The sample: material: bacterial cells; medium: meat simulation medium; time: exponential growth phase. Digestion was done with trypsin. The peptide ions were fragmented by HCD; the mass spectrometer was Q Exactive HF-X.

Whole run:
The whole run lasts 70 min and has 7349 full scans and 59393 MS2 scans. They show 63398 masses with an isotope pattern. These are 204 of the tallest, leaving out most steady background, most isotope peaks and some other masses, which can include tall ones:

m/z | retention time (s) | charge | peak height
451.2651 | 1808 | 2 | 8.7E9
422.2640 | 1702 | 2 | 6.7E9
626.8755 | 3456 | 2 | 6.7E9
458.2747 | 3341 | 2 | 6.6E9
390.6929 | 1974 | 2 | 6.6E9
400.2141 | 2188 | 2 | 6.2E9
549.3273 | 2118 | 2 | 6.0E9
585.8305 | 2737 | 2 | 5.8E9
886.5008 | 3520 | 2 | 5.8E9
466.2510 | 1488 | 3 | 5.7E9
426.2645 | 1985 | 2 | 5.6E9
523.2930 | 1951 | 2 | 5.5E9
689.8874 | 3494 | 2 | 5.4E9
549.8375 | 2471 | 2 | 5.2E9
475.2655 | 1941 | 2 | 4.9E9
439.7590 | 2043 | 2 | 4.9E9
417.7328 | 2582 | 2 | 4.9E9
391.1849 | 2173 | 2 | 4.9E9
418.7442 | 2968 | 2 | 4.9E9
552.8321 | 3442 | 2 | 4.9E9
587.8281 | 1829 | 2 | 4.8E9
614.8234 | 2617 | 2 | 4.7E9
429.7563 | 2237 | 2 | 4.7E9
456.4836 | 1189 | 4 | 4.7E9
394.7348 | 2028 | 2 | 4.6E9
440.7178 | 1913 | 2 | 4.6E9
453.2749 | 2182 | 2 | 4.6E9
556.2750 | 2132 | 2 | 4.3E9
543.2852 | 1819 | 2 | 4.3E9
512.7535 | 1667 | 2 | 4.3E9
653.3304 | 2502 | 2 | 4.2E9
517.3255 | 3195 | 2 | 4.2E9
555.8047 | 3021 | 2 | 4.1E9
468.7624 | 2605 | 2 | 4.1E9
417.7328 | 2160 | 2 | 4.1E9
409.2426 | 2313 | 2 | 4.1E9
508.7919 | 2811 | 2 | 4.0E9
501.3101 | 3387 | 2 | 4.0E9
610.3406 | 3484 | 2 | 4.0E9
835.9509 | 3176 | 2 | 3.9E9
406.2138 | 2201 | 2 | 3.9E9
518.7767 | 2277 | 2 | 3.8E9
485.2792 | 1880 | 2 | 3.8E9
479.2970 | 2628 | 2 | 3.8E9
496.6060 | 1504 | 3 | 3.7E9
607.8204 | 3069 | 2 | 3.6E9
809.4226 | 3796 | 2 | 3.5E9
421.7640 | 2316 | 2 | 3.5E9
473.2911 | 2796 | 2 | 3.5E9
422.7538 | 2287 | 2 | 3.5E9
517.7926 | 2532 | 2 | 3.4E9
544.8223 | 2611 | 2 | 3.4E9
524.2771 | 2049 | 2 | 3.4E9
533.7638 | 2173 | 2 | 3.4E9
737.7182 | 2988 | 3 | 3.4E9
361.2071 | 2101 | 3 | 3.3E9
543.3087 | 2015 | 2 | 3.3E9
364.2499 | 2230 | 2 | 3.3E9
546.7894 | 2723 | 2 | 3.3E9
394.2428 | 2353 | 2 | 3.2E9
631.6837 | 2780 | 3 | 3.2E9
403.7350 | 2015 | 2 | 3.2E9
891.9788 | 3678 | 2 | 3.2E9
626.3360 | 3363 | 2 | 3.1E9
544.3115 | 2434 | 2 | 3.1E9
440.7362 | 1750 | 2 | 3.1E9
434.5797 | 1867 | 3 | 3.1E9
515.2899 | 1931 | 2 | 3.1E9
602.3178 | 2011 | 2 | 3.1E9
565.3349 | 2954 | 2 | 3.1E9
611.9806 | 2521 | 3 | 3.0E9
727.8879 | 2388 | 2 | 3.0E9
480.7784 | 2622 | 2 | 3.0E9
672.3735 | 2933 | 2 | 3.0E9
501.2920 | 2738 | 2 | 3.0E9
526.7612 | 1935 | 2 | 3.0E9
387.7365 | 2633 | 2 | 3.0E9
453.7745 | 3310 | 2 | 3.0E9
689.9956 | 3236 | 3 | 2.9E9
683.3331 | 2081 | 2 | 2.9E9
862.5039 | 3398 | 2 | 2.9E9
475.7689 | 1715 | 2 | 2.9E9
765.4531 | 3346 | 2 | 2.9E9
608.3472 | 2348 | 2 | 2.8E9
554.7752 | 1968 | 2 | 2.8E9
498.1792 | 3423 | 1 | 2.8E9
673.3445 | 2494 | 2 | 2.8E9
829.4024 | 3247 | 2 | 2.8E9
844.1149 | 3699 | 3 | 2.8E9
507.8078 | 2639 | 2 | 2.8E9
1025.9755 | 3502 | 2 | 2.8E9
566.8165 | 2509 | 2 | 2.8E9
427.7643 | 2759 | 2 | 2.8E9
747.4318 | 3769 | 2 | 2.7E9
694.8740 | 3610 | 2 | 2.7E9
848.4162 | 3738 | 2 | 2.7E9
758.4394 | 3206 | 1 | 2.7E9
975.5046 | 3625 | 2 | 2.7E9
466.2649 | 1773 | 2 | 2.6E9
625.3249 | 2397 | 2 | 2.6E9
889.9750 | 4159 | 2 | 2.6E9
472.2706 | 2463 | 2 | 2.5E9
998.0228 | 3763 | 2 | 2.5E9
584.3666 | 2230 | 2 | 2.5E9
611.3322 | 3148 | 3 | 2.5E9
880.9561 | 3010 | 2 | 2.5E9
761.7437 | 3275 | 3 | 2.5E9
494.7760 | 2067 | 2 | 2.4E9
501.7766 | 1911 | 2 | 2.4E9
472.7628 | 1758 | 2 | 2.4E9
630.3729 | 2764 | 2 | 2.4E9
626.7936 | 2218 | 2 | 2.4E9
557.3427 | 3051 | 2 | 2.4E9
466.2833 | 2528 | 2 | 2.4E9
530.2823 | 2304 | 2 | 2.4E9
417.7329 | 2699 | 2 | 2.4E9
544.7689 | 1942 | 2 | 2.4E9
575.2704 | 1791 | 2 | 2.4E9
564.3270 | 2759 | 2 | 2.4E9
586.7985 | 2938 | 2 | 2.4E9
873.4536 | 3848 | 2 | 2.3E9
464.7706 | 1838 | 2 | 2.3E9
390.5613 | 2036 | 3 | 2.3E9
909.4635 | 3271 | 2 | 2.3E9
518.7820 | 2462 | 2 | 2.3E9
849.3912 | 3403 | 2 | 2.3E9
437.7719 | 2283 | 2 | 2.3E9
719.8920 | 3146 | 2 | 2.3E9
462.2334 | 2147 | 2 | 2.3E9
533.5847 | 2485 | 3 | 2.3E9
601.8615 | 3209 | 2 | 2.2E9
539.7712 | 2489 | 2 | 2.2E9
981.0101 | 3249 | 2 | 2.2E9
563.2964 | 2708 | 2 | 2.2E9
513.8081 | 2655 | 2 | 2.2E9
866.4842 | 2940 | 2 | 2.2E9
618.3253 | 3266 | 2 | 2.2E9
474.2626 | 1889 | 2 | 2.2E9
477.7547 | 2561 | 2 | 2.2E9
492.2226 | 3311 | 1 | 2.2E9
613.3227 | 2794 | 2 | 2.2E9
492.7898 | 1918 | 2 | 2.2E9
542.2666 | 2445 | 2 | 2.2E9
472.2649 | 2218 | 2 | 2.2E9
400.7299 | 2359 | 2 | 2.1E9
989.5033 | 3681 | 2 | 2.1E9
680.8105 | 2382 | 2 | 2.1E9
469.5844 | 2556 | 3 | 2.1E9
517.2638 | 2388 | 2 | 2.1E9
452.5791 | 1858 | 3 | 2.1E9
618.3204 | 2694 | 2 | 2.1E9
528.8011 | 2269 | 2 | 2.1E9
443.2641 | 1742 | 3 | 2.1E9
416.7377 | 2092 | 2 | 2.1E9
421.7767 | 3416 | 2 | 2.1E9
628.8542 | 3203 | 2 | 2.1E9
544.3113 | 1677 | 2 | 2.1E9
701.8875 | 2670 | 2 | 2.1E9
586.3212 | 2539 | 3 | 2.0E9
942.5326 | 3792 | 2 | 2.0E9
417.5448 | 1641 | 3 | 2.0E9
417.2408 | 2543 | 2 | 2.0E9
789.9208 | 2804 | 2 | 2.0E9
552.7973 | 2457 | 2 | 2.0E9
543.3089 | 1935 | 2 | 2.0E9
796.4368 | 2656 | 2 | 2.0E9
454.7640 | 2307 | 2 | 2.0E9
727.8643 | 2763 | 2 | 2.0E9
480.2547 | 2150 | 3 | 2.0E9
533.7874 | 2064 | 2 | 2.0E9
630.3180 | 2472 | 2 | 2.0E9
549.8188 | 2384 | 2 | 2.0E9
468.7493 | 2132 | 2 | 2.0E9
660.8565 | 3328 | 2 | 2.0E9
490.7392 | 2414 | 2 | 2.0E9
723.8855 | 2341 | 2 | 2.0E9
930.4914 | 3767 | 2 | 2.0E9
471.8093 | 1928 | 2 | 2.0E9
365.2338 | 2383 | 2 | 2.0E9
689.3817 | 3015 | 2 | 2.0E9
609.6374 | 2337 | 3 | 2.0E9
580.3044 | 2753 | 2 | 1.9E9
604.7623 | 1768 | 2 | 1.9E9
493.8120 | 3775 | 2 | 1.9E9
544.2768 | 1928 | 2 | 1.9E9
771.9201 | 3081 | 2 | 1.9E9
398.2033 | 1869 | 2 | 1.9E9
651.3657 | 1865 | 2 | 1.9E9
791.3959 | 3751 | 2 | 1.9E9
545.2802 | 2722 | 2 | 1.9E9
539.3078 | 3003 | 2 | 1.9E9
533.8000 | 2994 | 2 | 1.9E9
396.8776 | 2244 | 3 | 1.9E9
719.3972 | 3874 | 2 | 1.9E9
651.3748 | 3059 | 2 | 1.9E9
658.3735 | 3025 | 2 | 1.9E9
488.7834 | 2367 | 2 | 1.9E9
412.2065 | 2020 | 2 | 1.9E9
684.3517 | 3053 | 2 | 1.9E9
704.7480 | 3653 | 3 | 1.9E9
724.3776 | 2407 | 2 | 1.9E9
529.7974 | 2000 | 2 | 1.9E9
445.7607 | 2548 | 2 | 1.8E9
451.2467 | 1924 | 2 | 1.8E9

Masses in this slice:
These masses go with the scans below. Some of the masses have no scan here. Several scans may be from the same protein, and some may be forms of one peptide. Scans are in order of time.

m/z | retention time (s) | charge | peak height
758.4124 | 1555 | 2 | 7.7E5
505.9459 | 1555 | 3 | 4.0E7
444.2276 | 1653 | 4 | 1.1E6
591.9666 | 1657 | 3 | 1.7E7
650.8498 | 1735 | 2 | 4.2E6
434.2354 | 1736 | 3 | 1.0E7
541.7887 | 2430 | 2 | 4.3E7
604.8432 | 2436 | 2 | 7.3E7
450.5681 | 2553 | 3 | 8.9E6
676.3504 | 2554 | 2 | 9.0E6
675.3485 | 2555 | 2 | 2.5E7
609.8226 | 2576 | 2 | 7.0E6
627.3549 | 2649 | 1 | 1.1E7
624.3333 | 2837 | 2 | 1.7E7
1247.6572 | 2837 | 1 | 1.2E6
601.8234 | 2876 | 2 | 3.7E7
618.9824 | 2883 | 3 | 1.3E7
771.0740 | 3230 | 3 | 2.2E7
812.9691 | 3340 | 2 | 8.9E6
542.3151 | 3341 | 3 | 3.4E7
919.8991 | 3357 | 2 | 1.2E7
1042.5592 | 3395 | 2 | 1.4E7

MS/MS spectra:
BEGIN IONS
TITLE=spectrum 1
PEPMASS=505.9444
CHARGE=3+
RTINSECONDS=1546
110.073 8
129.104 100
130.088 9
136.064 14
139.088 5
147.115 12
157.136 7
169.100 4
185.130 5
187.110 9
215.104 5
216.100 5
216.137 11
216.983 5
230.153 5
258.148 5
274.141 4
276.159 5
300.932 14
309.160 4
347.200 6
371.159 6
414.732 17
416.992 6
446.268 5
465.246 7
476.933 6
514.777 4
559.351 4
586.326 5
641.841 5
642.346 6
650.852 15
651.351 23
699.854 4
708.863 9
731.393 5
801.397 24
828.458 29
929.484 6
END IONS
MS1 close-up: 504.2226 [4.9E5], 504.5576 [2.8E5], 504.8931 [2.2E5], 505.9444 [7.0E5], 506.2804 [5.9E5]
Matched peaks: y1-H2O (129.104), y1-NH3 (130.088), y1 (147.115), b2 (216.137), y2-H2O (258.148), y2 (276.159), y3 (347.200), y8(2+) (414.732), y4 (446.268), y13(3+) (476.933), y5 (559.351), y11(2+) (586.326), y12-H2O(2+) (641.841), y12-H2O(2+)+i (642.346), y12(2+) (650.852), y12(2+)+i (651.351), y7 (731.393), y8 (828.458)
Best candidate: SKENTKPGDIVAEK
Estimated confidence: 99%
Source protein: Glycosyltransferase (C122C_1345, A0ABP2BB42)

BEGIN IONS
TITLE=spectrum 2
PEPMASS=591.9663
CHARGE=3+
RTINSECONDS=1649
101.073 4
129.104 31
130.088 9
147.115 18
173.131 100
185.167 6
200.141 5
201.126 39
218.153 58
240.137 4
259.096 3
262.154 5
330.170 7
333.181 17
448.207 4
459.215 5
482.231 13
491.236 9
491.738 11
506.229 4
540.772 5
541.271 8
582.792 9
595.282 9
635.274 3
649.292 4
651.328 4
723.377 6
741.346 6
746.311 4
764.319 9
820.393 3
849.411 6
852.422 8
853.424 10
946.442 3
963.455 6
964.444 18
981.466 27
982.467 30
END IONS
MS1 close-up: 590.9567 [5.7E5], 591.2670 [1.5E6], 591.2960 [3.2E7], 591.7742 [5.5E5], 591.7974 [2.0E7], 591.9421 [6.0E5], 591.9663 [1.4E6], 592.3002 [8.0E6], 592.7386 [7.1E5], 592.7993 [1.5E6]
Matched peaks: y2 (262.154), y12(2+) (651.328), y7 (820.393)
Best candidate: ENTKPGDIVAEKDDSR
Estimated confidence: 60%
Alternative assignments: something else 40%
Source protein: Glycosyltransferase (C122C_1345, A0ABP2BB42), if the peptide is right

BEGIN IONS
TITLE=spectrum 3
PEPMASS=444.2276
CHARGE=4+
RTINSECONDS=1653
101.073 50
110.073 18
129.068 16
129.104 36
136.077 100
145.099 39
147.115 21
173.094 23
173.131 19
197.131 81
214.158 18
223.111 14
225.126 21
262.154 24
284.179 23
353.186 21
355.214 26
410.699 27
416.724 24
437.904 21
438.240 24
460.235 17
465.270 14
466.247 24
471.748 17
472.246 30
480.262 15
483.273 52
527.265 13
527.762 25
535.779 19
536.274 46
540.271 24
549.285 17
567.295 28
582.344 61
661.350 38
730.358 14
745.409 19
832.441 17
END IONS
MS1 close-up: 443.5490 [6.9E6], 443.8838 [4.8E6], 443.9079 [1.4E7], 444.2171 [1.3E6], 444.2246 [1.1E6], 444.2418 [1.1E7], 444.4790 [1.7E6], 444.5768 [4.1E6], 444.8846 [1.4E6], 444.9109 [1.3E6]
Matched peaks: y2 (262.154), y7(2+) (410.699), y8(2+) (460.235)
Best candidate: ENTKPGDIVAEKDDSR
Estimated confidence: 60%
Alternative assignments: something else 40%
Source protein: Glycosyltransferase (C122C_1345, A0ABP2BB42), if the peptide is right

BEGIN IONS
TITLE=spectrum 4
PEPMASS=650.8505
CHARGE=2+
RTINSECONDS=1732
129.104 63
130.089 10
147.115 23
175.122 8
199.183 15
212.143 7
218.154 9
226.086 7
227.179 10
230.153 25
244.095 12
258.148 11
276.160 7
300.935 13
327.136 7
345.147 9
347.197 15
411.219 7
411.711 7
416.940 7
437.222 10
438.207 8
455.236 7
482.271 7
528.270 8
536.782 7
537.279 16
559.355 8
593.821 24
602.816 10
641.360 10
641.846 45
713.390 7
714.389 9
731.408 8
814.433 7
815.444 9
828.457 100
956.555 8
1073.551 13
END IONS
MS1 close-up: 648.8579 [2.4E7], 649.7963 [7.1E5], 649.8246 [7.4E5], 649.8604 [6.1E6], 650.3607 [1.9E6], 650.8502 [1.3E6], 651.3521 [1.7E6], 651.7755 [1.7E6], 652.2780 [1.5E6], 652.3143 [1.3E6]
Against scan 1, the neutral mass is about 215.12 Da lighter. Recurring here: that scan's y1, y2, y3, y5, y7 and y8.
Matched peaks: y1-H2O (129.104), y1-NH3 (130.089), y1 (147.115), int. TK-H2O (212.143), b2-H2O (226.086), int. TK (230.153), b2 (244.095), y2-H2O (258.148), y2 (276.160), b3-H2O (327.136), b3 (345.147), y3 (347.197), b4-H2O (455.236), int. PGDIV (482.271), y5 (559.355), parent-H2O(2+) (641.846), y7-H2O (713.390), y7 (731.408), y8 (828.457), y9 (956.555)
Best candidate: ENTKPGDIVAEK
Estimated confidence: 99%
Source protein: Glycosyltransferase (C122C_1345, A0ABP2BB42)

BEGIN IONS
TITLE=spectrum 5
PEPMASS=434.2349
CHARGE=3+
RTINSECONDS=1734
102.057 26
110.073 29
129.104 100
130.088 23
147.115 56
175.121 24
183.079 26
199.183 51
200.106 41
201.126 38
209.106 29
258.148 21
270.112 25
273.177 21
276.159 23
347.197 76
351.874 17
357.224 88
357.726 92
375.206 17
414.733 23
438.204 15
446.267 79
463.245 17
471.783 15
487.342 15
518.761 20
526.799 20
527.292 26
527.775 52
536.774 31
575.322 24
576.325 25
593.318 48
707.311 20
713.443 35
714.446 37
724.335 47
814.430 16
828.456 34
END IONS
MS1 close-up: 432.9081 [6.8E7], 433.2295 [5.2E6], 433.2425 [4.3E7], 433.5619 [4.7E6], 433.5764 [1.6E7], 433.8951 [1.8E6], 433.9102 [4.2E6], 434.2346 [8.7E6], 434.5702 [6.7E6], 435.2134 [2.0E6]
The same neutral mass as scan 4, at another charge and at about the same time. The peaks in common include scan 4's y1, y2, y3 and y8.
Matched peaks: a1 (102.057), y1-H2O (129.104), y1-NH3 (130.088), y1 (147.115), y2-H2O (258.148), int. PGD (270.112), y2 (276.159), y3 (347.197), y8(2+) (414.733), y4 (446.267), b7-H2O (724.335), y8 (828.456)
Best candidate: ENTKPGDIVAEK
Estimated confidence: 90%
Source protein: Glycosyltransferase (C122C_1345, A0ABP2BB42)

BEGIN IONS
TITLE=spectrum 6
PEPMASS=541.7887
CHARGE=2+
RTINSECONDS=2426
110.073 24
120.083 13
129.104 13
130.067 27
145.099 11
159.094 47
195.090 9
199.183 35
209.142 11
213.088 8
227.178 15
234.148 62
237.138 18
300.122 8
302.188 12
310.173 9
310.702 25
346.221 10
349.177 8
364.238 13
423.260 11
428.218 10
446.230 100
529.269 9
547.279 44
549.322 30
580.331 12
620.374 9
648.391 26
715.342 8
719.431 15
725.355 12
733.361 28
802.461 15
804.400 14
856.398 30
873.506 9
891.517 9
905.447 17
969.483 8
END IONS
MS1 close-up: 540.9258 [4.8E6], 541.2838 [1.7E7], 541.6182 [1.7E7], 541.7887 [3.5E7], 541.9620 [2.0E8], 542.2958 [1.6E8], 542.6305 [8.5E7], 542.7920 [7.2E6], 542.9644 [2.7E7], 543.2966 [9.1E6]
Matched peaks: a2 (199.183), b2 (227.178), y6 (725.355), b7-NH3 (804.400), y7 (856.398), y8 (969.483)
Best candidate: ILMYNSVDK
Estimated confidence: 90%
Source protein: D-lactate dehydrogenase (C122C_0048, A0ABP2B8N0)

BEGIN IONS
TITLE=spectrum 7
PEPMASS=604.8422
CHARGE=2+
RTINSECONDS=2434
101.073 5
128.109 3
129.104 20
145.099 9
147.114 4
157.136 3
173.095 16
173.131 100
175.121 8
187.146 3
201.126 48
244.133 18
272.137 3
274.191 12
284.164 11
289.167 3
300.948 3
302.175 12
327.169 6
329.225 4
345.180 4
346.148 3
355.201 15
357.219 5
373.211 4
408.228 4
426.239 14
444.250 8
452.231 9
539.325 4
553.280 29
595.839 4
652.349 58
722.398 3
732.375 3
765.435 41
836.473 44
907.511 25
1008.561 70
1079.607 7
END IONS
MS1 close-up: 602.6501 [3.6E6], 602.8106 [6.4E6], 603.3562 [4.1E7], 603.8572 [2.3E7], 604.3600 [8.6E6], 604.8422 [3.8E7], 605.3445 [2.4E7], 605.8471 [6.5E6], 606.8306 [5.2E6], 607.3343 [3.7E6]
Matched peaks: int. TA-CO (145.099), int. TA (173.095), a2 (173.131), y1 (175.121), b2 (201.126), int. TAA (244.133), y2-NH3 (272.137), b3-H2O (284.164), y2 (289.167), b3 (302.175), b4-H2O (355.201), int. TAAI (357.219), b4 (373.211), b5-H2O (426.239), b5 (444.250), y3 (452.231), b6-H2O (539.325), y4 (553.280), parent-H2O(2+) (595.839), y5 (652.349), y6 (765.435), y7 (836.473), y8 (907.511), y9 (1008.561)
Best candidate: TVTAAIVTYNR
Estimated confidence: 99%
Source protein: Glycosyltransferase (C122C_1345, A0ABP2BB42)

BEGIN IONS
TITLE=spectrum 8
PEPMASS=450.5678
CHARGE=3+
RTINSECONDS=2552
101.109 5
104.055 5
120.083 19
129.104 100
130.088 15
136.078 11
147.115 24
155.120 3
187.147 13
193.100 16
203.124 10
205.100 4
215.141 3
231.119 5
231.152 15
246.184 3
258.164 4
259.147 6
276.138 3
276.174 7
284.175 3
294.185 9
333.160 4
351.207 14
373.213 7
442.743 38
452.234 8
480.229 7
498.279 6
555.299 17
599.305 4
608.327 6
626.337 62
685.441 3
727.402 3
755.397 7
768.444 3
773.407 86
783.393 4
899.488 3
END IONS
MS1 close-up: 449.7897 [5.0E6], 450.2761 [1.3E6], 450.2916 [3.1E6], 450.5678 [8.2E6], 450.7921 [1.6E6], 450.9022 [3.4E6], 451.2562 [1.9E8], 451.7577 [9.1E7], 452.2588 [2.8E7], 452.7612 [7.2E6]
Matched peaks: imm M (104.055), y1-NH3 (130.088), imm Y (136.078), y1 (147.115), a2 (193.100), y2 (284.175), y7 (768.444), y8 (899.488)
Best candidate: GYMVMNSIAVHK
Estimated confidence: 90%
Source protein: Glycosyltransferase (C122C_1345, A0ABP2BB42)

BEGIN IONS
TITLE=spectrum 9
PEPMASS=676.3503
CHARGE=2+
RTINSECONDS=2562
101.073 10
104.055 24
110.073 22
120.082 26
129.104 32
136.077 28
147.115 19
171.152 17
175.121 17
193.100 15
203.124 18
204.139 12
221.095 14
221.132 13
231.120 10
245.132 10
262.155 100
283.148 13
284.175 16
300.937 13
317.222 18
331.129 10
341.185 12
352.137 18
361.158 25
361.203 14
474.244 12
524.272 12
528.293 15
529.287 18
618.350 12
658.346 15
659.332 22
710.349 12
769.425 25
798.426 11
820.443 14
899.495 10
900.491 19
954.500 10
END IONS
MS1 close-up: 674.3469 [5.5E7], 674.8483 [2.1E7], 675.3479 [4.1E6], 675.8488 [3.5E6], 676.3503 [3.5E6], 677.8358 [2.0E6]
Matched peaks: imm M (104.055), imm H (110.073), y1-H2O (129.104), imm Y (136.077), y1 (147.115), a2 (193.100), b2 (221.095), y2 (284.175), b3 (352.137), y8 (899.495), y8+i (900.491)
Best candidate: GYMVMNSIAVHK via the M+2 peak
Estimated confidence: 80%
Alternative assignments: something else 20%
Source protein: Glycosyltransferase (C122C_1345, A0ABP2BB42), if the peptide is right

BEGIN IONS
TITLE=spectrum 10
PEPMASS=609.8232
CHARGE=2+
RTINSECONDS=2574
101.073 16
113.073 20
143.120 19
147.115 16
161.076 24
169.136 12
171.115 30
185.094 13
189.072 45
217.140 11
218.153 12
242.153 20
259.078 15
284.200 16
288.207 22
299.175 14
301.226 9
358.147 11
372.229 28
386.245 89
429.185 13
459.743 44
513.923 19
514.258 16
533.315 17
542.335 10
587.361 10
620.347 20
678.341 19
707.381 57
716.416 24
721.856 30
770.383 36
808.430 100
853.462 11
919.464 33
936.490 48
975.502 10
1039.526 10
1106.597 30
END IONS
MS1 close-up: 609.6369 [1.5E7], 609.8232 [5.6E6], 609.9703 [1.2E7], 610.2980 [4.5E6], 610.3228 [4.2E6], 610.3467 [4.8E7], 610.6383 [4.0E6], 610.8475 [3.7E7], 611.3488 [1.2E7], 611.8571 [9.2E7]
Matched peaks: y1 (147.115), b2-H2O (259.078), b3-H2O (358.147), y3 (372.229), b4-H2O (429.185), y5 (542.335)
Best candidate: EM[+15.9949]VAMVGLPQK
Estimated confidence: 85%
Alternative assignments: something else 15%
Source protein: Glycosyltransferase (C122C_1345, A0ABP2BB42)

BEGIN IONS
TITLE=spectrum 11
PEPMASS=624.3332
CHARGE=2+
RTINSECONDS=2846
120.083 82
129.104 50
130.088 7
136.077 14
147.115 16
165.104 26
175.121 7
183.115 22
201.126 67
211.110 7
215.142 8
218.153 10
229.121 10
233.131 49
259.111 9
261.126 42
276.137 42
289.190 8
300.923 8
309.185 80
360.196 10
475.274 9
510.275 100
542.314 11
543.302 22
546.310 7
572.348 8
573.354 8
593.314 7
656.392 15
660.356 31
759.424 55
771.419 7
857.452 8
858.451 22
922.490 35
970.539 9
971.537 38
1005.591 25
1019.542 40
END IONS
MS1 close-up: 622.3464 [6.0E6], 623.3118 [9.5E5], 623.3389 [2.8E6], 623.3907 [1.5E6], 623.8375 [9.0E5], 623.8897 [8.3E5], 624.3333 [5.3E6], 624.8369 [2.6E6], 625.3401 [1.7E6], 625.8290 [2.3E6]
Matched peaks: y1-H2O (129.104), y1-NH3 (130.088), imm Y (136.077), y1 (147.115), a2 (201.126), b2-H2O (211.110), y2 (218.153), b2 (229.121), int. PY-CO (233.131), int. PY (261.126), y3 (289.190), int. VPY (360.196), y4 (475.274), y9(2+) (510.275), y5 (546.310), y6 (660.356), y7 (759.424), y8 (922.490), y9 (1019.542)
Best candidate: EVPYVNAWAAK
Estimated confidence: 99%
Source protein: D-lactate dehydrogenase (C122C_0048, A0ABP2B8N0)

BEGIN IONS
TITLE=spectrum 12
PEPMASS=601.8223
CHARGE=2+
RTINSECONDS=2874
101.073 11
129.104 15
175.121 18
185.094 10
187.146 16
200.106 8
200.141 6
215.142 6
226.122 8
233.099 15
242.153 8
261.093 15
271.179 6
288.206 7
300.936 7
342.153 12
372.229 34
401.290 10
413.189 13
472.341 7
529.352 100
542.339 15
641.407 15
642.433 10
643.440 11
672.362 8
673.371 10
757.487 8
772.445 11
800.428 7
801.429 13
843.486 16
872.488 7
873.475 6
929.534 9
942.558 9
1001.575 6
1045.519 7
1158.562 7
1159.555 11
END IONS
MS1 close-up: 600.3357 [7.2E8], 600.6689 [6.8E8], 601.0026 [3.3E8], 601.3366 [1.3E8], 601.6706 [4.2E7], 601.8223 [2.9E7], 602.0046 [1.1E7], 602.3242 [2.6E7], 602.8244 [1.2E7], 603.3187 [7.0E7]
Matched peaks: imm Q (101.073), y1-H2O (129.104), a2 (233.099), b2 (261.093), b3-H2O (342.153), y3 (372.229), b4-H2O (413.189), y5 (542.339), y6 (641.407), y7 (772.445), y8 (843.486), y9 (942.558)
Best candidate: EMVAMVGLPQK
Estimated confidence: 99%
Source protein: Glycosyltransferase (C122C_1345, A0ABP2BB42)
Likely interfering peptide: KTLEEAQAGDNIGALLR/3 at m/z 600.34, with y1 (175.121), y2 (288.206), y3 (401.290), y5 (529.352), b6 (672.362), b7 (800.428)

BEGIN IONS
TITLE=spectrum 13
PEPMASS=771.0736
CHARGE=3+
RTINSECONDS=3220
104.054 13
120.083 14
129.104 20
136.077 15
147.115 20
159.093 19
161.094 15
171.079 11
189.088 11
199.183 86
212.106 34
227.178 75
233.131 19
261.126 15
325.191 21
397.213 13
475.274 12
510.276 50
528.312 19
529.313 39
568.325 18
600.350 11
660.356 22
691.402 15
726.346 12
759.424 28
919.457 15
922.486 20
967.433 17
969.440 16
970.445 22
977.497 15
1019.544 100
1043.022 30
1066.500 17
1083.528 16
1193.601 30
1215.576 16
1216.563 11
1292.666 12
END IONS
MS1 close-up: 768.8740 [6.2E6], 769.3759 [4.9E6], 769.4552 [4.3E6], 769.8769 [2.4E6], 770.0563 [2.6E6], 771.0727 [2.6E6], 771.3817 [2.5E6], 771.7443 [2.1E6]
Relative to scan 11, the neutral mass is about 1063.55 Da heavier. Recurring here: that scan's y1, y4, y6, y7, y8, y9 and y9(2+). Shifted by that mass: scan 11's b2 to 1292.666 (b11 here).
Matched peaks: imm M (104.054), y1-H2O (129.104), imm Y (136.077), y1 (147.115), imm W (159.093), a2 (199.183), b2 (227.178), int. PY-CO (233.131), int. PY (261.126), y4 (475.274), y9(2+) (510.276), y6 (660.356), y7 (759.424), y8 (922.486), y17(2+) (977.497), y9 (1019.544), y18(2+) (1043.022), b10 (1193.601), b11 (1292.666)
Best candidate: ILMYNSVDKEVPYVNAWAAK
Estimated confidence: 90%
Source protein: D-lactate dehydrogenase (C122C_0048, A0ABP2B8N0)

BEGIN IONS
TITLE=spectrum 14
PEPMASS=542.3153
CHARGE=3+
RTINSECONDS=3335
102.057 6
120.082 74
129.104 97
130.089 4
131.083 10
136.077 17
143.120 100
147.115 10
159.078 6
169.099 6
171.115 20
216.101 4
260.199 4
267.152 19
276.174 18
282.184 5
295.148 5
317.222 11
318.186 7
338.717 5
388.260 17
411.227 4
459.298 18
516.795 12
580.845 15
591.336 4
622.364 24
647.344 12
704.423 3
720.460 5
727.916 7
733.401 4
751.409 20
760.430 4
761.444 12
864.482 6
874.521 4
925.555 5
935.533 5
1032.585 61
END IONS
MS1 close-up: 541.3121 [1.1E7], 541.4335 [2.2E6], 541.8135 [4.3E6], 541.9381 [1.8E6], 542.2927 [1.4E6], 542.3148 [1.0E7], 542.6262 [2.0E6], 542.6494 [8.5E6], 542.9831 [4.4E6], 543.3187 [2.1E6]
Matched peaks: imm E (102.057), imm F (120.082), y1-H2O (129.104), y1-NH3 (130.089), imm Y (136.077), a2 (143.120), y1 (147.115), int. PA (169.099), b2 (171.115), y2 (260.199), int. FF-CO (267.152), int. FK (276.174), int. PAI (282.184), int. FF (295.148), y3 (317.222), b3 (318.186), y4 (388.260), int. PAIE (411.227), y5 (459.298), y10(2+) (516.795), y11(2+) (580.845), y6 (622.364), y13(2+) (727.916), y7-H2O (733.401), y7 (751.409), b7 (761.444), b8 (874.521), y9 (935.533), y10 (1032.585)
Best candidate: GLFFKPAIEYAAGLK
Estimated confidence: 99%
Source protein: Glycosyltransferase (C122C_1345, A0ABP2BB42)

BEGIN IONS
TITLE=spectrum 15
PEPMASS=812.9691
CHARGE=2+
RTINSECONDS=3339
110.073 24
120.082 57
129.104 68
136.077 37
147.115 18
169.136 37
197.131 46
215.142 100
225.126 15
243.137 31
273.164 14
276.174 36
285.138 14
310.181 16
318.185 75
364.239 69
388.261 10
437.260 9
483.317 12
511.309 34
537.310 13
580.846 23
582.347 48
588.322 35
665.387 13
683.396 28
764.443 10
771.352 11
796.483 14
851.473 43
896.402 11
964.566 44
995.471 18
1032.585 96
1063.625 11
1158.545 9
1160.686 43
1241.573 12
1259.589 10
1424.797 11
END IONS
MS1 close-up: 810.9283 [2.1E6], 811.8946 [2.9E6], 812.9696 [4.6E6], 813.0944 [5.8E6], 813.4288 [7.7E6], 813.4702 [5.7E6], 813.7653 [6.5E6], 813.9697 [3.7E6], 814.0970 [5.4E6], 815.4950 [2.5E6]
Same neutral mass as scan 14, at another charge and at about the same time. Recurring here: scan 14's b3, y1, y4, y10 and y11(2+).
Matched peaks: imm F (120.082), y1-H2O (129.104), imm Y (136.077), y1 (147.115), b3 (318.185), y4 (388.261), y11(2+) (580.846), y10 (1032.585), y11 (1160.686)
Best candidate: GLFFKPAIEYAAGLK
Estimated confidence: 90%
Source protein: Glycosyltransferase (C122C_1345, A0ABP2BB42)

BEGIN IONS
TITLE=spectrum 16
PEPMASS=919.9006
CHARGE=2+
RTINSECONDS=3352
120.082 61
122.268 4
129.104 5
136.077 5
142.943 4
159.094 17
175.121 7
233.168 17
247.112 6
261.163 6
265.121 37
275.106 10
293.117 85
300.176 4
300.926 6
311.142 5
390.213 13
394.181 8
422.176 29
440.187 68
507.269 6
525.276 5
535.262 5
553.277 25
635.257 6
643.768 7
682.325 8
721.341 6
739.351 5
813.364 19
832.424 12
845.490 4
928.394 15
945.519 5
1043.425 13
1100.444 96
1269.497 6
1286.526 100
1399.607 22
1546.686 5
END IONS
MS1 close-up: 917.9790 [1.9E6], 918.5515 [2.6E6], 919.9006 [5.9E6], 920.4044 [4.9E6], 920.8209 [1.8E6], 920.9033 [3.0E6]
Matched peaks: imm F (120.082), imm Y (136.077), imm W (159.094), y1 (175.121), int. FI-CO (233.168), int. FI (261.163), a2 (265.121), b2-H2O (275.106), b2 (293.117), int. IW (300.176), int. YF (311.142), y3 (390.213), b3-H2O (422.176), b3 (440.187), b4-H2O (535.262), y4 (553.277), y10-NH3(2+) (635.257), y10(2+) (643.768), y5 (682.325), b5-H2O (721.341), b5 (739.351), y6 (813.364), y7 (928.394), y8 (1043.425), y9 (1100.444), y10-NH3 (1269.497), b10 (1286.526), y11 (1399.607), y12 (1546.686)
Best candidate: EYFIWGDDMEYTNR
Estimated confidence: 99%
Source protein: Glycosyltransferase (C122C_1345, A0ABP2BB42)

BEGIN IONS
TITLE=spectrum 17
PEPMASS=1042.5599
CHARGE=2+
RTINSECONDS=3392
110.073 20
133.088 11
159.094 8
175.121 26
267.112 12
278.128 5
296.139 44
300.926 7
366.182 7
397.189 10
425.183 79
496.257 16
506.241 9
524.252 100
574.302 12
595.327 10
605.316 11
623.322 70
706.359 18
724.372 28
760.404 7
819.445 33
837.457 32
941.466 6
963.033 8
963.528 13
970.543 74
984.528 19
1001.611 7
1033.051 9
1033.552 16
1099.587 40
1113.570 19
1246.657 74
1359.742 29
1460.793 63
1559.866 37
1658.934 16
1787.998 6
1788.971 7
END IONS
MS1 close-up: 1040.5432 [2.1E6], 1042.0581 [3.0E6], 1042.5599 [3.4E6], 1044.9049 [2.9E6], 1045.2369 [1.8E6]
Matched peaks: imm H (110.073), y1 (175.121), int. HE (267.112), b3-H2O (278.128), b3 (296.139), int. HEV (366.182), a4 (397.189), b4 (425.183), a5 (496.257), b5-H2O (506.241), b5 (524.252), y5 (574.302), a6 (595.327), b6-H2O (605.316), b6 (623.322), b7-H2O (706.359), b7 (724.372), y7 (760.404), b8-H2O (819.445), b8 (837.457), y9 (970.543), b9 (984.528), parent-H2O(2+) (1033.051), parent-NH3(2+) (1033.552), y10 (1099.587), b10 (1113.570), y11 (1246.657), y12 (1359.742), y13 (1460.793), y14 (1559.866), y15 (1658.934)
Best candidate: TGHEVVTLFEPLSVANVDR via the M+1 peak
Estimated confidence: 99%
Source protein: D-lactate dehydrogenase (C122C_0048, A0ABP2B8N0)

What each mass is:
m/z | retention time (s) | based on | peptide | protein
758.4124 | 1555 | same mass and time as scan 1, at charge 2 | SKENTKPGDIVAEK | Glycosyltransferase (A0ABP2BB42)
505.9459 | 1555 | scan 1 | SKENTKPGDIVAEK | Glycosyltransferase (A0ABP2BB42)
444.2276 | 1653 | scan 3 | ENTKPGDIVAEKDDSR (uncertain) | Glycosyltransferase (A0ABP2BB42), if the peptide is right
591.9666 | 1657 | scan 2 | ENTKPGDIVAEKDDSR (uncertain) | Glycosyltransferase (A0ABP2BB42), if the peptide is right
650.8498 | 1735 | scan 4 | ENTKPGDIVAEK | Glycosyltransferase (A0ABP2BB42)
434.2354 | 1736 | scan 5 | ENTKPGDIVAEK | Glycosyltransferase (A0ABP2BB42)
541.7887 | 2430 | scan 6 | ILMYNSVDK | D-lactate dehydrogenase (A0ABP2B8N0)
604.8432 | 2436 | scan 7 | TVTAAIVTYNR | Glycosyltransferase (A0ABP2BB42)
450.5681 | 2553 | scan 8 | GYMVMNSIAVHK | Glycosyltransferase (A0ABP2BB42)
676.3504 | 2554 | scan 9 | GYMVMNSIAVHK via the M+2 peak (uncertain) | Glycosyltransferase (A0ABP2BB42), if the peptide is right
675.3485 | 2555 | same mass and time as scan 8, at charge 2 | GYMVMNSIAVHK | Glycosyltransferase (A0ABP2BB42)
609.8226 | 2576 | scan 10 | EM[+15.9949]VAMVGLPQK | Glycosyltransferase (A0ABP2BB42)
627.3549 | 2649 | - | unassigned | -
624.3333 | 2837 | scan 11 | EVPYVNAWAAK | D-lactate dehydrogenase (A0ABP2B8N0)
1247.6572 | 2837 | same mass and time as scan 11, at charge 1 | EVPYVNAWAAK | D-lactate dehydrogenase (A0ABP2B8N0)
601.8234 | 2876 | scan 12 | EMVAMVGLPQK | Glycosyltransferase (A0ABP2BB42)
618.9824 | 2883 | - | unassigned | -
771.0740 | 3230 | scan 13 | ILMYNSVDKEVPYVNAWAAK | D-lactate dehydrogenase (A0ABP2B8N0)
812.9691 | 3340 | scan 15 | GLFFKPAIEYAAGLK | Glycosyltransferase (A0ABP2BB42)
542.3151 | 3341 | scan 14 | GLFFKPAIEYAAGLK | Glycosyltransferase (A0ABP2BB42)
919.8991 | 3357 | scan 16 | EYFIWGDDMEYTNR | Glycosyltransferase (A0ABP2BB42)
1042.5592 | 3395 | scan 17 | TGHEVVTLFEPLSVANVDR via the M+1 peak | D-lactate dehydrogenase (A0ABP2B8N0)

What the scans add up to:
- Scans 1, 4, 5, 7, 8, 10, 12, 14, 15 and 16: 7 peptides of Glycosyltransferase (C122C_1345, A0ABP2BB42). These scans cover residues 5-15, 173-197, 204-229 and 294-308 of its 324 residues. Scans 2, 3 and 9 may belong here too.
- Scans 6, 11, 13 and 17: 4 peptides of D-lactate dehydrogenase (C122C_0048, A0ABP2B8N0). These scans cover residues 3-41 of its 329 residues.